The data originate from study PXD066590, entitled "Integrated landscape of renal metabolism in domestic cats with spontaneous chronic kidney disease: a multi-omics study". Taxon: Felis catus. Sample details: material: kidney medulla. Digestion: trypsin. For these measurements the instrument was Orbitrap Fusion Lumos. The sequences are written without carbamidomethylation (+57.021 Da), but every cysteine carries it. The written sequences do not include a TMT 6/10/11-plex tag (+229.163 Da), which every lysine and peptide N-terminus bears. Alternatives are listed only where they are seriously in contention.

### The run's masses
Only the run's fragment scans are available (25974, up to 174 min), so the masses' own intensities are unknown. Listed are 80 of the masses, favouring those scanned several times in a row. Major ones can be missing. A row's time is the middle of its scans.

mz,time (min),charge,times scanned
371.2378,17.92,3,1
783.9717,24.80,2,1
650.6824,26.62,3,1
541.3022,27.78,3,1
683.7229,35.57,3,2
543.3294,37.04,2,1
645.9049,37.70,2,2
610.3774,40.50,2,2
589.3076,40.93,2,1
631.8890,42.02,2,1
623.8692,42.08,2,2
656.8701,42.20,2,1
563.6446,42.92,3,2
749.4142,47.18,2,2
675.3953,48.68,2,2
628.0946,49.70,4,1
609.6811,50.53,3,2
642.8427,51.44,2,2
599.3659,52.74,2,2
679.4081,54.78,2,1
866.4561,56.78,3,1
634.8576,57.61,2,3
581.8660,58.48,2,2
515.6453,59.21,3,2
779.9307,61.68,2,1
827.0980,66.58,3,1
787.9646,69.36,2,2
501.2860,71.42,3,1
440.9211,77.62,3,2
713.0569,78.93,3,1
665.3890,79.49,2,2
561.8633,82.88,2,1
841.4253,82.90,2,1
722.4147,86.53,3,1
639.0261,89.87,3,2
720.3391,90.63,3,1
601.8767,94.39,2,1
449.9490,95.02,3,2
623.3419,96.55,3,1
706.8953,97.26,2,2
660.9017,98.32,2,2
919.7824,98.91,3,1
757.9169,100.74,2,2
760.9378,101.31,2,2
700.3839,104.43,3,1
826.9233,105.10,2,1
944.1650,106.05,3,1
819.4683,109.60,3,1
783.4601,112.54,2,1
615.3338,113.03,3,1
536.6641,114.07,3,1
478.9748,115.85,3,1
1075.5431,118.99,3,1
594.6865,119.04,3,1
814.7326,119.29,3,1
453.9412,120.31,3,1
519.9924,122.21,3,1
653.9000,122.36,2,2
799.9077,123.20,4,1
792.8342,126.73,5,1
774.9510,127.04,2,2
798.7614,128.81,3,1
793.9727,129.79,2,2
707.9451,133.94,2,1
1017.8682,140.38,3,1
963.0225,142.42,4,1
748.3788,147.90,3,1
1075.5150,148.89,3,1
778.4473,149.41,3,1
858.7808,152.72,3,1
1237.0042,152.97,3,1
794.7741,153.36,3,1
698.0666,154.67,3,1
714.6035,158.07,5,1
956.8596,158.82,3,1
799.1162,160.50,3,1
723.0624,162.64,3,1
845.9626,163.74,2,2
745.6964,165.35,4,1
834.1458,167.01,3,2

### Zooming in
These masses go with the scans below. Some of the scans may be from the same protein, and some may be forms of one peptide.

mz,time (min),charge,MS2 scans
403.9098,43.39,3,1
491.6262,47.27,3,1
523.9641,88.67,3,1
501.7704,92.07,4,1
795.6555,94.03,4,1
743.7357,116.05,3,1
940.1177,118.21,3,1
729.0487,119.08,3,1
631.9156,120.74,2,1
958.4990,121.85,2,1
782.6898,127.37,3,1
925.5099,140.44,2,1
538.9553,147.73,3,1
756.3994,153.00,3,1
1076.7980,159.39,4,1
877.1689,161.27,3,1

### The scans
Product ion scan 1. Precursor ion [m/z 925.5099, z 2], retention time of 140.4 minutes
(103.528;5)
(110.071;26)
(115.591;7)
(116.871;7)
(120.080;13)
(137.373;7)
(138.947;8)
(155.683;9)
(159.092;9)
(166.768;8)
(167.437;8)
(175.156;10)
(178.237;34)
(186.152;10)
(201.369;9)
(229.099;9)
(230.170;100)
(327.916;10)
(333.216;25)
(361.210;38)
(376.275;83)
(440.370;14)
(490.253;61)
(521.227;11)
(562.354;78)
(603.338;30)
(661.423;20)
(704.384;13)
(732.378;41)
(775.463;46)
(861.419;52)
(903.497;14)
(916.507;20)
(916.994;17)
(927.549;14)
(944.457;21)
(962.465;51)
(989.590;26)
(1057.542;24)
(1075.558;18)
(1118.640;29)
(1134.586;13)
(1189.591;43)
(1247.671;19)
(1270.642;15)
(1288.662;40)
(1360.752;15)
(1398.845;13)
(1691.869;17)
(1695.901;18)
Peak annotations:
376.275	y1 +K
562.354	y2 +W
661.423	y3 +V
775.463	y4 +N
989.590	y6 +TI
1118.640	y7 +E
1247.671	y8 +E
1360.752	y9 +L
361.210	b1 +M
490.253	b2 +E
603.338	b3 +L
732.378	b4 +E
861.419	b5 +E
962.465	b6 +T
1075.558	b7 +I
1189.591	b8 +N
1288.662	b9 +V
944.457	b6-H2O
1057.542	b7-H2O
1270.642	b9-H2O
333.216	a1
704.384	a4
916.507	p-H2O²⁺
916.994	p-NH3²⁺
159.092	imm. W
230.170	whole tag
Proposed peptide: MELEETINVWK - confident, 99%
From: NADH dehydrogenase [ubiquinone] 1 alpha subcomplex subunit 6 (NDUFA6, A0ABI7ZHZ0)

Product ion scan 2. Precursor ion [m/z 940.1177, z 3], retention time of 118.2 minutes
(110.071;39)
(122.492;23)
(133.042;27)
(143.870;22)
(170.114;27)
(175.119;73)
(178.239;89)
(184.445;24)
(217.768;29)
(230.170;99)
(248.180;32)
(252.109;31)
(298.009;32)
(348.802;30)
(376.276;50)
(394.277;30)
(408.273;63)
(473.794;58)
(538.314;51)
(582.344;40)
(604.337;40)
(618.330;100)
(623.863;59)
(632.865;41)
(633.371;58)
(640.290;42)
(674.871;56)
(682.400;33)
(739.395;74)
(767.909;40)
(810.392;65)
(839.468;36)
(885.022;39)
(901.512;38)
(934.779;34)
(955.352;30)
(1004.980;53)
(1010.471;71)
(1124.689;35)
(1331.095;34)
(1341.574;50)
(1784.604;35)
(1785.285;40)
Peak annotations:
175.119	y1 +R
640.290	y5
810.392	y7 +GL
1010.471	y9 +AE
1341.574	y12 +GNC
408.273	b3²⁺ +DKL
473.794	b4²⁺ +M
538.314	b5²⁺ +E
618.330	b6²⁺ +C
674.871	b7²⁺ +L
739.395	b8²⁺ +E
767.909	b9²⁺ +G
1004.980	b13²⁺
133.042	imm. C(cam)
230.170	whole tag
Proposed peptide: DKLMECLEGNCAEGLGMNYR - confident, 99%
From: Prothrombin (F2, A0ABI7XSQ2)

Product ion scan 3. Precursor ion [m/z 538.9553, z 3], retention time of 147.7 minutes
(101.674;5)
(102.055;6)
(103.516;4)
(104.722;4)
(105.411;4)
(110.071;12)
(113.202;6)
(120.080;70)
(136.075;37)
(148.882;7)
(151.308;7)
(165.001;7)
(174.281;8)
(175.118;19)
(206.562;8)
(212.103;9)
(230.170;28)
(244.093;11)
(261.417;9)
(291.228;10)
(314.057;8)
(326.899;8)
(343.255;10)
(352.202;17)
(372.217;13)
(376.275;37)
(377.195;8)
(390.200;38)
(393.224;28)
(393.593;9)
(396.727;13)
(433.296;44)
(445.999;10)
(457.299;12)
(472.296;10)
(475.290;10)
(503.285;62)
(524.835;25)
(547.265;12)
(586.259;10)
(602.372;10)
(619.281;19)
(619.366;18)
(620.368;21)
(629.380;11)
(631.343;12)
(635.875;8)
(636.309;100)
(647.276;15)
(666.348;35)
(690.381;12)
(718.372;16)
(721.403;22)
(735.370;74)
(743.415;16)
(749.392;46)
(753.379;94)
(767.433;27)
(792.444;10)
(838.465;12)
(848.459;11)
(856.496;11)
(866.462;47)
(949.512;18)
Peak annotations:
175.118	y1 +R
393.224	y3 +AF
636.309	y5 +NE
749.392	y6 +I
949.512	y8 +SL
390.200	b1 +C
503.285	b2 +L
666.348	b3 +Y
753.379	b4 +S
866.462	b5 +L
619.281	y5-NH3
735.370	b4-H2O
848.459	b5-H2O
475.290	a2
838.465	a5
244.093	NE internal
102.055	imm. E
120.080	imm. F
136.075	imm. Y
230.170	whole tag
Proposed peptide: CLYSLINEAFR - confident, 99%
From: Peroxisomal bifunctional enzyme (EHHADH, A0ABI8A615)

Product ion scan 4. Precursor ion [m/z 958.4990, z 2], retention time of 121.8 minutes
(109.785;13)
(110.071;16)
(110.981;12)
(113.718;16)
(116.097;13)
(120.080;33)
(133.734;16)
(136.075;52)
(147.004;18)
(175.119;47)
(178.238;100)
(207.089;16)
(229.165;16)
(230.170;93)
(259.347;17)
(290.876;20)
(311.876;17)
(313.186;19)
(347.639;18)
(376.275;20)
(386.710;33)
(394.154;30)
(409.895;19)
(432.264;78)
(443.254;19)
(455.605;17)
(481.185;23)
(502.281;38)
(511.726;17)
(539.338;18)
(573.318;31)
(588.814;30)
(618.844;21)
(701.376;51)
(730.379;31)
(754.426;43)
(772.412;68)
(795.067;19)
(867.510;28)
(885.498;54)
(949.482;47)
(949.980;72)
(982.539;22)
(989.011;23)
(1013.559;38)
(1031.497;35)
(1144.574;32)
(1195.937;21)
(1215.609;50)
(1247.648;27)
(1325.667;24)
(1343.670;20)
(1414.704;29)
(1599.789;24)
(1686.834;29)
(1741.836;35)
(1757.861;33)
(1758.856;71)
Peak annotations:
175.119	y1 +R
1031.497	y8
1144.574	y9 +L
1215.609	y10 +A
1343.670	y11 +Q
1414.704	y12 +A
1599.789	y14 +GQ
502.281	b3 +SGQ
573.318	b4 +A
701.376	b5 +Q
772.412	b6 +A
885.498	b7 +L
1013.559	b8 +Q
1247.648	b10 +YA
1325.667	y11-H2O
949.482	p-H2O²⁺
949.980	p-NH3²⁺
313.186	QAL internal
120.080	imm. F
136.075	imm. Y
230.170	whole tag
Proposed peptide: SGQAQALQYAFFAER - confident, 99%
From: Peroxisomal bifunctional enzyme (EHHADH, A0ABI8A615)

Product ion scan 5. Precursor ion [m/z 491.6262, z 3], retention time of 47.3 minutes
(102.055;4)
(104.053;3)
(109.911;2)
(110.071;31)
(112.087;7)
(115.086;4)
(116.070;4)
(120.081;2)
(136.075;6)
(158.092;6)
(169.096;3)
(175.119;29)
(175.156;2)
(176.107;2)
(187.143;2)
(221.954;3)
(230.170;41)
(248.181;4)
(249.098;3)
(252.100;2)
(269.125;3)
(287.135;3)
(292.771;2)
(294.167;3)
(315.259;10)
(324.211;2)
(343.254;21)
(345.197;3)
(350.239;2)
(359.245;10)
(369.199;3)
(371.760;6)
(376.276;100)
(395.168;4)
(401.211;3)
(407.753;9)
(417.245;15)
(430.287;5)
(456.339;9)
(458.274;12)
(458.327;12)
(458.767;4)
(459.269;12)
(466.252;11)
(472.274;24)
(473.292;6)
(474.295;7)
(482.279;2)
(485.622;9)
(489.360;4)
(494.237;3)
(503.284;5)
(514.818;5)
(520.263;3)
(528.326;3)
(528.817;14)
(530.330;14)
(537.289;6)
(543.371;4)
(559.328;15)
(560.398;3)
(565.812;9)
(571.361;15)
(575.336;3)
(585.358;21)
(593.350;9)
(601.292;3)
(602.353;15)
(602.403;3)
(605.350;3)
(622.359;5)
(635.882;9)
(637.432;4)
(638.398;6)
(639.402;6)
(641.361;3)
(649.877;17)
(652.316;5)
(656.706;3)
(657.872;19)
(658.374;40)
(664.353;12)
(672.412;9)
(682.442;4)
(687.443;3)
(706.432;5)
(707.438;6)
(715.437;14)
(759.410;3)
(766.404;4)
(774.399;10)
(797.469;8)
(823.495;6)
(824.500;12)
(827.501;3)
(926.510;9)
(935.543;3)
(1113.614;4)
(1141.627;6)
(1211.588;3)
Peak annotations:
175.119	y1 +R
417.245	y3 +LE
530.330	y4 +I
774.399	y6 +DE
565.812	y9²⁺ +ISR
343.254	b1 +I
456.339	b2 +I
543.371	b3 +S
350.239	b4²⁺ +R
407.753	b5²⁺ +D
472.274	b6²⁺ +E
528.817	b7²⁺ +I
585.358	b8²⁺ +L
649.877	b9²⁺ +E
158.092	y1-NH3
287.135	y2-NH3
641.361	y5-H2O
682.442	b4-NH3
797.469	b5-NH3
926.510	b6-NH3
315.259	a1
485.622	p-H2O³⁺
102.055	imm. E
112.087	imm. R-NH3
230.170	whole tag
Proposed peptide: IISRDEILER - confident, 99%
From: Peroxisomal bifunctional enzyme (EHHADH, A0ABI8A615)

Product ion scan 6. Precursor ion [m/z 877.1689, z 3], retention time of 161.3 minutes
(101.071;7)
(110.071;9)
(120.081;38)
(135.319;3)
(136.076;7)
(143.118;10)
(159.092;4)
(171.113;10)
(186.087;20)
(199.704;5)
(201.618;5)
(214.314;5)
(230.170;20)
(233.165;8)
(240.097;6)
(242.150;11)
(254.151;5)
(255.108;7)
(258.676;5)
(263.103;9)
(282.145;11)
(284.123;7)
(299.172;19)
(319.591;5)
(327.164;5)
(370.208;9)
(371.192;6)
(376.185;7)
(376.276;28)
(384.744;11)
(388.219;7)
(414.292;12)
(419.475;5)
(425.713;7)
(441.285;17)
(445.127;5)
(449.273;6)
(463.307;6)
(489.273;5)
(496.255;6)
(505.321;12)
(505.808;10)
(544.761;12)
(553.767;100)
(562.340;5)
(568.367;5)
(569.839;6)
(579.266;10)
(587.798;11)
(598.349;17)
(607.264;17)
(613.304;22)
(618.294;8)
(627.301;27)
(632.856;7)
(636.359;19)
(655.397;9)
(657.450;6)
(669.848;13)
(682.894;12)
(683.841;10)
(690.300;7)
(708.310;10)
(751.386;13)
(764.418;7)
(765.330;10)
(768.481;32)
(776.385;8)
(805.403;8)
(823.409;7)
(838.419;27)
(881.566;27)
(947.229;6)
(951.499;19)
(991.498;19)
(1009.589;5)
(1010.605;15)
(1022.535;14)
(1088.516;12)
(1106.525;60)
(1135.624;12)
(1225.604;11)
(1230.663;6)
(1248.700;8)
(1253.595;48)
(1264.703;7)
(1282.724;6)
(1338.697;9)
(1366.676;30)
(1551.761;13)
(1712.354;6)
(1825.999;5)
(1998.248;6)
Peak annotations:
376.276	y1 +K
505.321	y2 +E
636.359	y3 +M
751.386	y4 +D
838.419	y5 +S
951.499	y6 +L
1022.535	y7 +A
1135.624	y8 +L
1248.700	y9 +I
414.292	b2 +AL
568.367	b4 +PG
655.397	b5 +S
768.481	b6 +L
881.566	b7 +L
1010.605	b8 +E
1282.724	b11 +QGS
1264.703	b11-H2O
371.192	LEQ internal
101.071	imm. Q
230.170	whole tag
Proposed peptide: ALPGSLLEQGSVILALSDMEK - confident, 99%
From: Coiled-coil domain containing 51 (CCDC51, A0ABI8ALV5)

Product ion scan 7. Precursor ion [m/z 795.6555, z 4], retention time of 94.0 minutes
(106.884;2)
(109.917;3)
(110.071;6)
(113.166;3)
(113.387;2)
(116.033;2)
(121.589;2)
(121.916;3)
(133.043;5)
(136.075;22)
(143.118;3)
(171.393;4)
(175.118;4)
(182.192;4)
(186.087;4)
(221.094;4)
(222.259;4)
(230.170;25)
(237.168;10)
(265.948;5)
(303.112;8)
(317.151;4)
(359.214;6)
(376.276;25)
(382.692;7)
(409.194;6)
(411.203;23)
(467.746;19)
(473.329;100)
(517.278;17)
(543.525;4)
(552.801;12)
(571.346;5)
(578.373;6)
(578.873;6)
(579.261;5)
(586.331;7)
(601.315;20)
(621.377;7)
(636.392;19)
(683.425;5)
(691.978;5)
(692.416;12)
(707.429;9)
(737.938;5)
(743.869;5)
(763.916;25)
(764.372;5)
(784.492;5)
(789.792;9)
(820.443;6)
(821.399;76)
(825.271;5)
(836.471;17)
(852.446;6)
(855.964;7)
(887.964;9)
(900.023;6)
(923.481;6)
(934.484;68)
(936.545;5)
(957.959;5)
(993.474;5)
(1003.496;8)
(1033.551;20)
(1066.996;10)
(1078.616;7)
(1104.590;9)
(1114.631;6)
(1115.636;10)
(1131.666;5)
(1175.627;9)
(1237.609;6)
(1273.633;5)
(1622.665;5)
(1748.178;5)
Peak annotations:
376.276	y1 +K
473.329	y2 +P
237.168	y2²⁺
636.392	y3 +Y
707.429	y4 +A
836.471	y5 +E
359.214	b1 +E
601.315	b4 +GGQ
764.372	b5 +Y
821.399	b6 +G
934.484	b7 +L
1033.551	b8 +V
1104.590	b9 +A
1175.627	b10 +A
1131.666	y8-CH4SO
186.087	GQ internal
221.094	YG internal
303.112	AAC internal
110.071	imm. H
133.043	imm. C(cam)
136.075	imm. Y
230.170	whole tag
Proposed peptide: EGGQYGLVAACAAGGQGHAM(+15.99)IVEAYPK - confident, 99%
From: Trifunctional enzyme subunit beta, mitochondrial (HADHB, A0ABI7XL76)

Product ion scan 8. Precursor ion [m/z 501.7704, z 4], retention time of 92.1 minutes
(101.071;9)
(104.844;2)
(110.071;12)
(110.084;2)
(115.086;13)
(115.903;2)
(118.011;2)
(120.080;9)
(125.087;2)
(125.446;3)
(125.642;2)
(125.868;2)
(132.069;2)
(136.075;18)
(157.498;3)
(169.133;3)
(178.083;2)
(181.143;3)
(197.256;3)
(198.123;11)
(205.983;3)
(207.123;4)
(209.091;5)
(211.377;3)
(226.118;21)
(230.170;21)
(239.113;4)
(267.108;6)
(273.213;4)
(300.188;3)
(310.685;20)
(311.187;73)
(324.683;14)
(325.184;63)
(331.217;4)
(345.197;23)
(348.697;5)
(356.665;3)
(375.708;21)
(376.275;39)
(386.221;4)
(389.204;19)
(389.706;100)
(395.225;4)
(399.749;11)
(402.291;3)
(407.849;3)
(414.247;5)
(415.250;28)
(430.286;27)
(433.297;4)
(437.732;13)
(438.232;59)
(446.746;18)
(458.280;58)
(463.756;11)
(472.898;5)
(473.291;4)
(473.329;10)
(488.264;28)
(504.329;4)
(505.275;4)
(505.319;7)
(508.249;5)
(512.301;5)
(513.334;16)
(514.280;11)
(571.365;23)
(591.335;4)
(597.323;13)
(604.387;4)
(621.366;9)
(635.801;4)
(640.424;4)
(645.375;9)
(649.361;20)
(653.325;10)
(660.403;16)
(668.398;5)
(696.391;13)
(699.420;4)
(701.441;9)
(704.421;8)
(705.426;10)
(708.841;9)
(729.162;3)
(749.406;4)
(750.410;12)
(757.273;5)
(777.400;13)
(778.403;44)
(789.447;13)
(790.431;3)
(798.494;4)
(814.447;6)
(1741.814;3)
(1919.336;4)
Peak annotations:
376.275	y1 +K
513.334	y2 +H
660.403	y3 +F
789.447	y4 +E
395.225	y4²⁺
463.756	y5²⁺ +H
514.280	y6²⁺ +T
653.325	y8²⁺ +DY
345.197	b1 +D
458.280	b2 +I
571.365	b3 +L
699.420	b4 +Q
814.447	b5 +D
386.221	y4-H2O²⁺
505.275	y6-H2O²⁺
708.841	y9-NH3²⁺
430.286	a2
101.071	imm. Q
110.071	imm. H
120.080	imm. F
136.075	imm. Y
230.170	whole tag
Proposed peptide: DILQDYTHEFHK - confident, 99%
From: Golgi SNAP receptor complex member 1 (GOSR1, A0ABI8A7X1)

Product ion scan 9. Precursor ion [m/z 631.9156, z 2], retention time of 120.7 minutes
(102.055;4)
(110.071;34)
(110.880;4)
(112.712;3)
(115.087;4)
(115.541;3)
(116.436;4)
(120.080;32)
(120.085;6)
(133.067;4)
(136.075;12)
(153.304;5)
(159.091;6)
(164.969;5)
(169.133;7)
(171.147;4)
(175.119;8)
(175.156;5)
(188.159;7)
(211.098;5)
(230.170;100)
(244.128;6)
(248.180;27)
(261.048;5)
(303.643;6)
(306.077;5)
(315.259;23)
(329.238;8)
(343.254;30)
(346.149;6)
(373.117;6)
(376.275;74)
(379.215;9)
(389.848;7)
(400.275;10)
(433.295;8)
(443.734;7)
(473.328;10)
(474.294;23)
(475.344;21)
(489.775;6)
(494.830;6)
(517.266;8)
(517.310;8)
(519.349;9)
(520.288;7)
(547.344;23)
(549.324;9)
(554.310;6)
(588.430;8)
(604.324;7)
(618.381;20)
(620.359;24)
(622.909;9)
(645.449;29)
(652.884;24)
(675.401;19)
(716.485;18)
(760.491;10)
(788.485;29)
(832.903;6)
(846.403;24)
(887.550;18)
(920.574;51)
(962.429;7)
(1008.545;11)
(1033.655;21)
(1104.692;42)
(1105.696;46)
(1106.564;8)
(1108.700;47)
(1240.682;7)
Peak annotations:
376.275	y1 +K
475.344	y2 +V
588.430	y3 +L
645.449	y4 +G
716.485	y5 +A
920.574	y7 +GF
343.254	b1 +L
400.275	b2 +G
547.344	b3 +F
618.381	b4 +A
675.401	b5 +G
788.485	b6 +L
887.550	b7 +V
315.259	a1
519.349	a3
760.491	a6
622.909	p-H2O²⁺
120.080	imm. F
230.170	whole tag
Proposed peptide: LGFAGLVK - confident, 99%
From: T-complex protein 1 subunit epsilon (CCT5, A0ABI7YZ56)

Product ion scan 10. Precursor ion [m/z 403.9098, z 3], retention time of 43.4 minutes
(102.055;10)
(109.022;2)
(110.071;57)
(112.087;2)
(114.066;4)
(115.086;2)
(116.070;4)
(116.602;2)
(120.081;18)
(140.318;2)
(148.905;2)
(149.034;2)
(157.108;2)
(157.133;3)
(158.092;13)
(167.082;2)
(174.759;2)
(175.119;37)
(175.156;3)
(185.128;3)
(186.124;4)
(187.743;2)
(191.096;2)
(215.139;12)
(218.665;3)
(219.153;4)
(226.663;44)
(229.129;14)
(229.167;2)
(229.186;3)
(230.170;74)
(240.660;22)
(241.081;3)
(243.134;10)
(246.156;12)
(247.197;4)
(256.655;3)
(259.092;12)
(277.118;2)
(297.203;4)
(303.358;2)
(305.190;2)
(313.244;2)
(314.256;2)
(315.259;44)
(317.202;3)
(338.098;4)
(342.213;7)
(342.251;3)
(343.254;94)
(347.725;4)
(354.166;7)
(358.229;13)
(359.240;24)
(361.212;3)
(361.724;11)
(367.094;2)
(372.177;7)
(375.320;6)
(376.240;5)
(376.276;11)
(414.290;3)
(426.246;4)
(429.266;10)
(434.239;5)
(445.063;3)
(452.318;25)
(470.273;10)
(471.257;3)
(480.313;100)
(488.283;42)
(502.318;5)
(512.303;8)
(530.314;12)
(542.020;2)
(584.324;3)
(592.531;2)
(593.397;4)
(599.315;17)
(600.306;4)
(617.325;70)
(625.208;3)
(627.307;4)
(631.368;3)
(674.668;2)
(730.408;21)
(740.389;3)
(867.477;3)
Peak annotations:
175.119	y1 +R
246.156	y2 +A
359.240	y3 +L
488.283	y4 +E
617.325	y5 +E
730.408	y6 +L
434.239	y7²⁺ +H
343.254	b1 +I
480.313	b2 +H
240.660	b2²⁺
593.397	b3 +L
297.203	b3²⁺
361.724	b4²⁺ +E
426.246	b5²⁺ +E
157.108	y1-H2O
158.092	y1-NH3
229.129	y2-NH3
342.213	y3-NH3
470.273	y4-H2O
471.257	y4-NH3
599.315	y5-H2O
315.259	a1
452.318	a2
157.133	LA-CO internal
185.128	LA internal
215.139	LE-CO internal
241.081	EE-H2O internal
243.134	LE internal
259.092	EE internal
354.166	LEE-H2O internal
372.177	LEE internal
102.055	imm. E
110.071	imm. H
112.087	imm. R-NH3
230.170	whole tag
Proposed peptide: IHLEELAR - confident, 99%
From: Xaa-Pro dipeptidase (PEPD, A0ABI7X4S9)

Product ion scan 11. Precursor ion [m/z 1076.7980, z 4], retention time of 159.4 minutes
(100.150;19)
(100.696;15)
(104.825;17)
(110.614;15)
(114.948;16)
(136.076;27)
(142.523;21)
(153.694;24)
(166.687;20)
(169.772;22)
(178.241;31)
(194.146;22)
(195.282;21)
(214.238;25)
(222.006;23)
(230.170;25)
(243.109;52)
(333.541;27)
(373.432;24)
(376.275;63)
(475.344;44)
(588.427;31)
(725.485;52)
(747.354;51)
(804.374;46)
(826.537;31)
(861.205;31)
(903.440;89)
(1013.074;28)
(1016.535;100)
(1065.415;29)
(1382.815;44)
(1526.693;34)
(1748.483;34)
Peak annotations:
376.275	y1 +K
475.344	y2 +V
588.427	y3 +L
725.485	y4 +H
826.537	y5 +T
1382.815	y10
747.354	b4
804.374	b5 +G
903.440	b6 +V
1016.535	b7 +L
243.109	NQ internal
136.076	imm. Y
230.170	whole tag
Proposed peptide: ECIDGVLGGEDYNQNNINQWTASIVEQSLTHLVK with an M+1 precursor - probable, 85%
From: Dynein light chain Tctex-type 3 (DYNLT3, A0ABI7VVF4)

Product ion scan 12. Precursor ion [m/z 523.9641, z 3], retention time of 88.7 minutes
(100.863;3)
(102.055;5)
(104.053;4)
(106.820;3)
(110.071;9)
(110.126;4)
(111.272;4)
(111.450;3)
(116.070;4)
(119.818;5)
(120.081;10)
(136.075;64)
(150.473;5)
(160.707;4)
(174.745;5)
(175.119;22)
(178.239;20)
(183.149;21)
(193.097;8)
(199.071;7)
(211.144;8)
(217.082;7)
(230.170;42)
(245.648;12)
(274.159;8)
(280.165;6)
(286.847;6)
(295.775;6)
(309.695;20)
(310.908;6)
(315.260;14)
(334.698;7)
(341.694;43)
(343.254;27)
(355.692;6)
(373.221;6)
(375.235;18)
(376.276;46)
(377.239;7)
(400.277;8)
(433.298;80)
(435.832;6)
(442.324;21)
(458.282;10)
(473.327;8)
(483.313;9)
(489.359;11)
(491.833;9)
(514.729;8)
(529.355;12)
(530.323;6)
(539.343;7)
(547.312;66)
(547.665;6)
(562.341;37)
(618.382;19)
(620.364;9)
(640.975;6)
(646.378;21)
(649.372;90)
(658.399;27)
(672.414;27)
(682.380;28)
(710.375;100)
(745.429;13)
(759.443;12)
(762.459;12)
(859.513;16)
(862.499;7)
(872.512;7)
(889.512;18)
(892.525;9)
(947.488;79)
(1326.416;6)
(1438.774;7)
Peak annotations: nothing assigned
Proposed peptide: unknown

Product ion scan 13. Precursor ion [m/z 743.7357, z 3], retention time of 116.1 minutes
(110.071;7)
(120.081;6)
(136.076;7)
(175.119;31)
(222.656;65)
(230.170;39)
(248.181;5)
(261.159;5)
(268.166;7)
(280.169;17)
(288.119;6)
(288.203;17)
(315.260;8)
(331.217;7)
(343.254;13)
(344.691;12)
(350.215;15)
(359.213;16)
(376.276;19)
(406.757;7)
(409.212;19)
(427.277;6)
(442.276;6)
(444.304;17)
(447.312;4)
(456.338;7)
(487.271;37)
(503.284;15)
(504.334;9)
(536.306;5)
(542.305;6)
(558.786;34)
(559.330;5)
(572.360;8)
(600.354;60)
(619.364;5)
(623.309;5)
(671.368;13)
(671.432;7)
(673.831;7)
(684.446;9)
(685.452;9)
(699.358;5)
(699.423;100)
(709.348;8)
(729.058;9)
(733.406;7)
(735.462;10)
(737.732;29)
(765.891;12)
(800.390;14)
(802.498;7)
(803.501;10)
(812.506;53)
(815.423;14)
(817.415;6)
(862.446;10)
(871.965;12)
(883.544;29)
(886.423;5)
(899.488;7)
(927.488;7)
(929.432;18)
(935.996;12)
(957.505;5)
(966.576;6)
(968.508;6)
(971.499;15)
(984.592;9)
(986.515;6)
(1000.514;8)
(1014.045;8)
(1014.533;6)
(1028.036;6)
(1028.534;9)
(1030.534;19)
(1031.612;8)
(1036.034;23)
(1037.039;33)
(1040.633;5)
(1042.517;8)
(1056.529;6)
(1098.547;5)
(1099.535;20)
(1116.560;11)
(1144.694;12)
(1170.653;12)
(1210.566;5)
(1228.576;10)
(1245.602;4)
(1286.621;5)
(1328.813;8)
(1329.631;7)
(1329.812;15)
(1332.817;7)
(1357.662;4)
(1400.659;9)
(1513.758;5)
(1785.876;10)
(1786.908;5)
Peak annotations:
175.119	y1 +R
288.203	y2 +L
444.304	y3 +R
222.656	y3²⁺
559.330	y4 +D
280.169	y4²⁺
344.691	y5²⁺ +E
817.415	y6 +E
409.212	y6²⁺
1116.560	y9 +GLE
558.786	y9²⁺
1245.602	y10 +E
623.309	y10²⁺
673.831	y11²⁺ +T
709.348	y12²⁺ +A
765.891	y13²⁺ +L
815.423	y14²⁺ +V
871.965	y15²⁺ +L
935.996	y16²⁺ +Q
359.213	b1 +E
487.271	b2 +Q
600.354	b3 +L
699.423	b4 +V
812.506	b5 +L
883.544	b6 +A
984.592	b7 +T
1170.653	b9 +EG
971.499	b15²⁺
1028.036	b16²⁺ +L
427.277	y3-NH3
542.305	y4-NH3
800.390	y6-NH3
929.432	y7-NH3
1042.517	y8-NH3
1098.547	y9-H2O
1099.535	y9-NH3
1228.576	y10-NH3
1329.631	y11-NH3
1400.659	y12-NH3
1513.758	y13-NH3
927.488	y16-NH3²⁺
966.576	b7-H2O
331.217	a1
572.360	a3
671.432	a4
737.732	p-H2O³⁺
288.119	TEG internal
230.170	whole tag
1028.534	b16²⁺+i
Proposed peptide: EQLVLATEGLEEEDRLR - confident, 99%
From: Angiotensinogen (AGT, A0ABI7XUA2)
Probable second peptide in the scan: CIPALDSITPANEDQK [z=3] - y1 376.276, b2 503.284, y2 504.334, y3 619.364, y5 862.446, b6 899.488, b7 986.515, y7 1030.534

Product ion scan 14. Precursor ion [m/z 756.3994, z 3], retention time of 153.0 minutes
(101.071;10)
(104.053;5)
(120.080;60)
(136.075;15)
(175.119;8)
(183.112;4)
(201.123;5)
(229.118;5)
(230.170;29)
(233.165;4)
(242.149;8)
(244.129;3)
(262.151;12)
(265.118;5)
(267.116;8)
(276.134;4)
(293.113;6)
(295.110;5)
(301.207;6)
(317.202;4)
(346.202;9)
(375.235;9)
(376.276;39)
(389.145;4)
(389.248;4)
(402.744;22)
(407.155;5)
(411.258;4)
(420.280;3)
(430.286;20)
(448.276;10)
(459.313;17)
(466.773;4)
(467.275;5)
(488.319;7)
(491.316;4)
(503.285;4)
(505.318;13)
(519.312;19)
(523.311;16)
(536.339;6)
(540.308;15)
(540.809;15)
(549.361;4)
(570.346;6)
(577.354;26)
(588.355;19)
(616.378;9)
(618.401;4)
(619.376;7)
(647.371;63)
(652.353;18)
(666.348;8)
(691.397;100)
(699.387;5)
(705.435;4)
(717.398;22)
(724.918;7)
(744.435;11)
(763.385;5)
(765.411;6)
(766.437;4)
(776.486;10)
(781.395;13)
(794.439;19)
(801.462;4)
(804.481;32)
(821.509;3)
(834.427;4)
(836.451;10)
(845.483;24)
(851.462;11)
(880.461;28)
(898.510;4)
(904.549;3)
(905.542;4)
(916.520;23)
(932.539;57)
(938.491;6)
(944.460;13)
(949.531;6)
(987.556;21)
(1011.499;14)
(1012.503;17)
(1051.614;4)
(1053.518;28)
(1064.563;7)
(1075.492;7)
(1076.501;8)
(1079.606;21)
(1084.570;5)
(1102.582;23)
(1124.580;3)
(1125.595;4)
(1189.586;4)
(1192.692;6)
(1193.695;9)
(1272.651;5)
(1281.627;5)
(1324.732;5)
Peak annotations:
376.276	y1 +K
523.311	y2 +M(+15.99)
652.353	y3 +E
781.395	y4 +E
944.460	y5 +Y
1075.492	y6 +M
317.202	b1 +S
430.286	b2 +L
577.354	b3 +F
691.397	b4 +N
804.481	b5 +I
932.539	b6 +Q
1079.606	b7 +F
1192.692	b8 +L
459.313	y2-CH4SO
588.355	y3-CH4SO
717.398	y4-CH4SO
763.385	y4-H2O
880.461	y5-CH4SO
1011.499	y6-CH4SO
1124.580	y7-CH4SO
549.361	a3
776.486	a5
904.549	a6
1051.614	a7
101.071	imm. Q
104.053	imm. M
120.080	imm. F
136.075	imm. Y
230.170	whole tag
1012.503	y6-CH4SO+i
1076.501	y6+i
1193.695	b8+i
Proposed peptide: SLFNIQFLMYEEM(+15.99)K - confident, 99%
From: Sulfotransferase (LOC101091113, A0ABI7XJ22)

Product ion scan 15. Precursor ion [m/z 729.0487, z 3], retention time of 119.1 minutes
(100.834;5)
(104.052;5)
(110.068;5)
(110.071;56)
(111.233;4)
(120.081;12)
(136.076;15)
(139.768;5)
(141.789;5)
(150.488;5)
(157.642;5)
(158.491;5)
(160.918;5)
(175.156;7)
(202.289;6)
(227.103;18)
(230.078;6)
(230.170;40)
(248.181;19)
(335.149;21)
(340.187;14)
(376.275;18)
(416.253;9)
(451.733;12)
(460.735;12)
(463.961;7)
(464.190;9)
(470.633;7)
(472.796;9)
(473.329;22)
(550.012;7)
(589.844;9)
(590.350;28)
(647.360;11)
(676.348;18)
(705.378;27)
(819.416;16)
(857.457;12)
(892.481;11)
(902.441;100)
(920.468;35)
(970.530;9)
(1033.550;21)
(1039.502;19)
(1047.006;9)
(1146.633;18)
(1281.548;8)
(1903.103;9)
Peak annotations:
335.149	y2 +CR
464.190	y3 +E
676.348	y5 +IV
902.441	y7 +PE
1039.502	y8 +H
590.350	b3 +FNV
705.378	b4 +N(+0.98)
819.416	b5 +N
920.468	b6 +T
1033.550	b7 +I
1146.633	b8 +L
227.103	PE internal
230.078	N(+0.98)N internal
340.187	PEI internal
110.071	imm. H
120.081	imm. F
230.170	whole tag
Proposed peptide: FNVN(+0.98)NTILHPEIVECR - confident, 98%
From: Xaa-Pro dipeptidase (PEPD, A0ABI7X4S9)

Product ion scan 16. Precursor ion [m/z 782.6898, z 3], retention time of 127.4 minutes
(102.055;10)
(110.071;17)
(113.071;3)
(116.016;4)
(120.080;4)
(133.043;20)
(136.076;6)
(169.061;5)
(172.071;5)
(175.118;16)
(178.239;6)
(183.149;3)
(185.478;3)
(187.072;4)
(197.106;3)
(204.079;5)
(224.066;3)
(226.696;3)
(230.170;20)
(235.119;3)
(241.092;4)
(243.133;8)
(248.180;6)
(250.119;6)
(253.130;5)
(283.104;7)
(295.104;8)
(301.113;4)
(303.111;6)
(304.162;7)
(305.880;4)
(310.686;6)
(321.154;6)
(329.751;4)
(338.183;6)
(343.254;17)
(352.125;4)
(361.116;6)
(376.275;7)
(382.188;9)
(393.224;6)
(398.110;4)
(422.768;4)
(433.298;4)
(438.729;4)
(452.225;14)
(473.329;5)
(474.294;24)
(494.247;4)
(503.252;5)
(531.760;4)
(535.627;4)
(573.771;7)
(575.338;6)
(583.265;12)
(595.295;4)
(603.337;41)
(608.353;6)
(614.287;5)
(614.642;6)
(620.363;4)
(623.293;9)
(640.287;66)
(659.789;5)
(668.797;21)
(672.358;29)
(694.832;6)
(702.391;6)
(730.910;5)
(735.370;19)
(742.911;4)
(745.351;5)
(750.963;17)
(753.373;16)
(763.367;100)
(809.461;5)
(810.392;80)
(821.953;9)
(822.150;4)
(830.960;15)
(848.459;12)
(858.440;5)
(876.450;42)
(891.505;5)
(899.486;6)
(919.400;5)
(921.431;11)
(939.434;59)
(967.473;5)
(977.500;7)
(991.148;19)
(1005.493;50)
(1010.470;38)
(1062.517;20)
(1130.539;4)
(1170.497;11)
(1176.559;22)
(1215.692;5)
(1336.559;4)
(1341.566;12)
Compared with scan 2, this peptide measures about 472.28 Da lighter. The peaks in common include scan 2's y1, y5, y7, y9 and y12.
Peak annotations:
175.118	y1 +R
338.183	y2 +Y
452.225	y3 +N
583.265	y4 +M
640.287	y5 +G
753.373	y6 +L
810.392	y7 +G
939.434	y8 +E
1010.470	y9 +A
1170.497	y10 +C
1341.566	y12 +GN
343.254	b1 +L
474.294	b2 +M
603.337	b3 +E
763.367	b4 +C
876.450	b5 +L
1005.493	b6 +E
1062.517	b7 +G
1176.559	b8 +N
321.154	y2-NH3
921.431	y8-H2O
745.351	b4-H2O
858.440	b5-H2O
575.338	a3
735.370	a4
848.459	a5
977.500	a6
169.061	EG-H2O internal
172.071	GN internal
187.072	EG internal
243.133	LE internal
283.104	EGN-H2O internal
301.113	EGN internal
303.111	GMN internal
361.116	CAE internal
102.055	imm. E
133.043	imm. C(cam)
136.076	imm. Y
230.170	whole tag
Proposed peptide: LMECLEGNCAEGLGMNYR - confident, 99%
From: Prothrombin (F2, A0ABI7XSQ2)

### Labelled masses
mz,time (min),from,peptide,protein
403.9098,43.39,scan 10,IHLEELAR,PEPD
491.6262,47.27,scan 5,IISRDEILER,EHHADH
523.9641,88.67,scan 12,unknown,-
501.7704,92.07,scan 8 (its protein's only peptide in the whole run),DILQDYTHEFHK,GOSR1 (rests on one peptide)
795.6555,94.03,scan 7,EGGQYGLVAACAAGGQGHAM(+15.99)IVEAYPK,HADHB
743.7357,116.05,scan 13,EQLVLATEGLEEEDRLR,AGT
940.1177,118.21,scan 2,DKLMECLEGNCAEGLGMNYR,Prothrombin (A0ABI7XSQ2)
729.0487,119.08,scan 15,FNVN(+0.98)NTILHPEIVECR,PEPD
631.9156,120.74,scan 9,LGFAGLVK,CCT5
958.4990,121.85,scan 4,SGQAQALQYAFFAER,EHHADH
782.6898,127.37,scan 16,LMECLEGNCAEGLGMNYR,Prothrombin (A0ABI7XSQ2)
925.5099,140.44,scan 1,MELEETINVWK,NDUFA6
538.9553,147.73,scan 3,CLYSLINEAFR,EHHADH
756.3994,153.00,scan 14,SLFNIQFLMYEEM(+15.99)K,Sulfotransferase (A0ABI7XJ22)
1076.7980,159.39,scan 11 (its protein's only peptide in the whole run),ECIDGVLGGEDYNQNNINQWTASIVEQSLTHLVK with an M+1 precursor,DYNLT3 (rests on one peptide)
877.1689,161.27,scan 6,ALPGSLLEQGSVILALSDMEK,CCDC51

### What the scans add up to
- Scans 2 and 16: 2 peptides of Prothrombin (F2, A0ABI7XSQ2). These scans cover residues 99-118 of its 622 residues.
- Scans 3, 4 and 5: 3 peptides of Peroxisomal bifunctional enzyme (EHHADH, A0ABI8A615). These scans cover residues 345-359 and 696-716 of its 806 residues.
- Scans 10 and 15: 2 peptides of Xaa-Pro dipeptidase (PEPD, A0ABI7X4S9). These scans cover residues 221-236 and 388-395 of its 545 residues.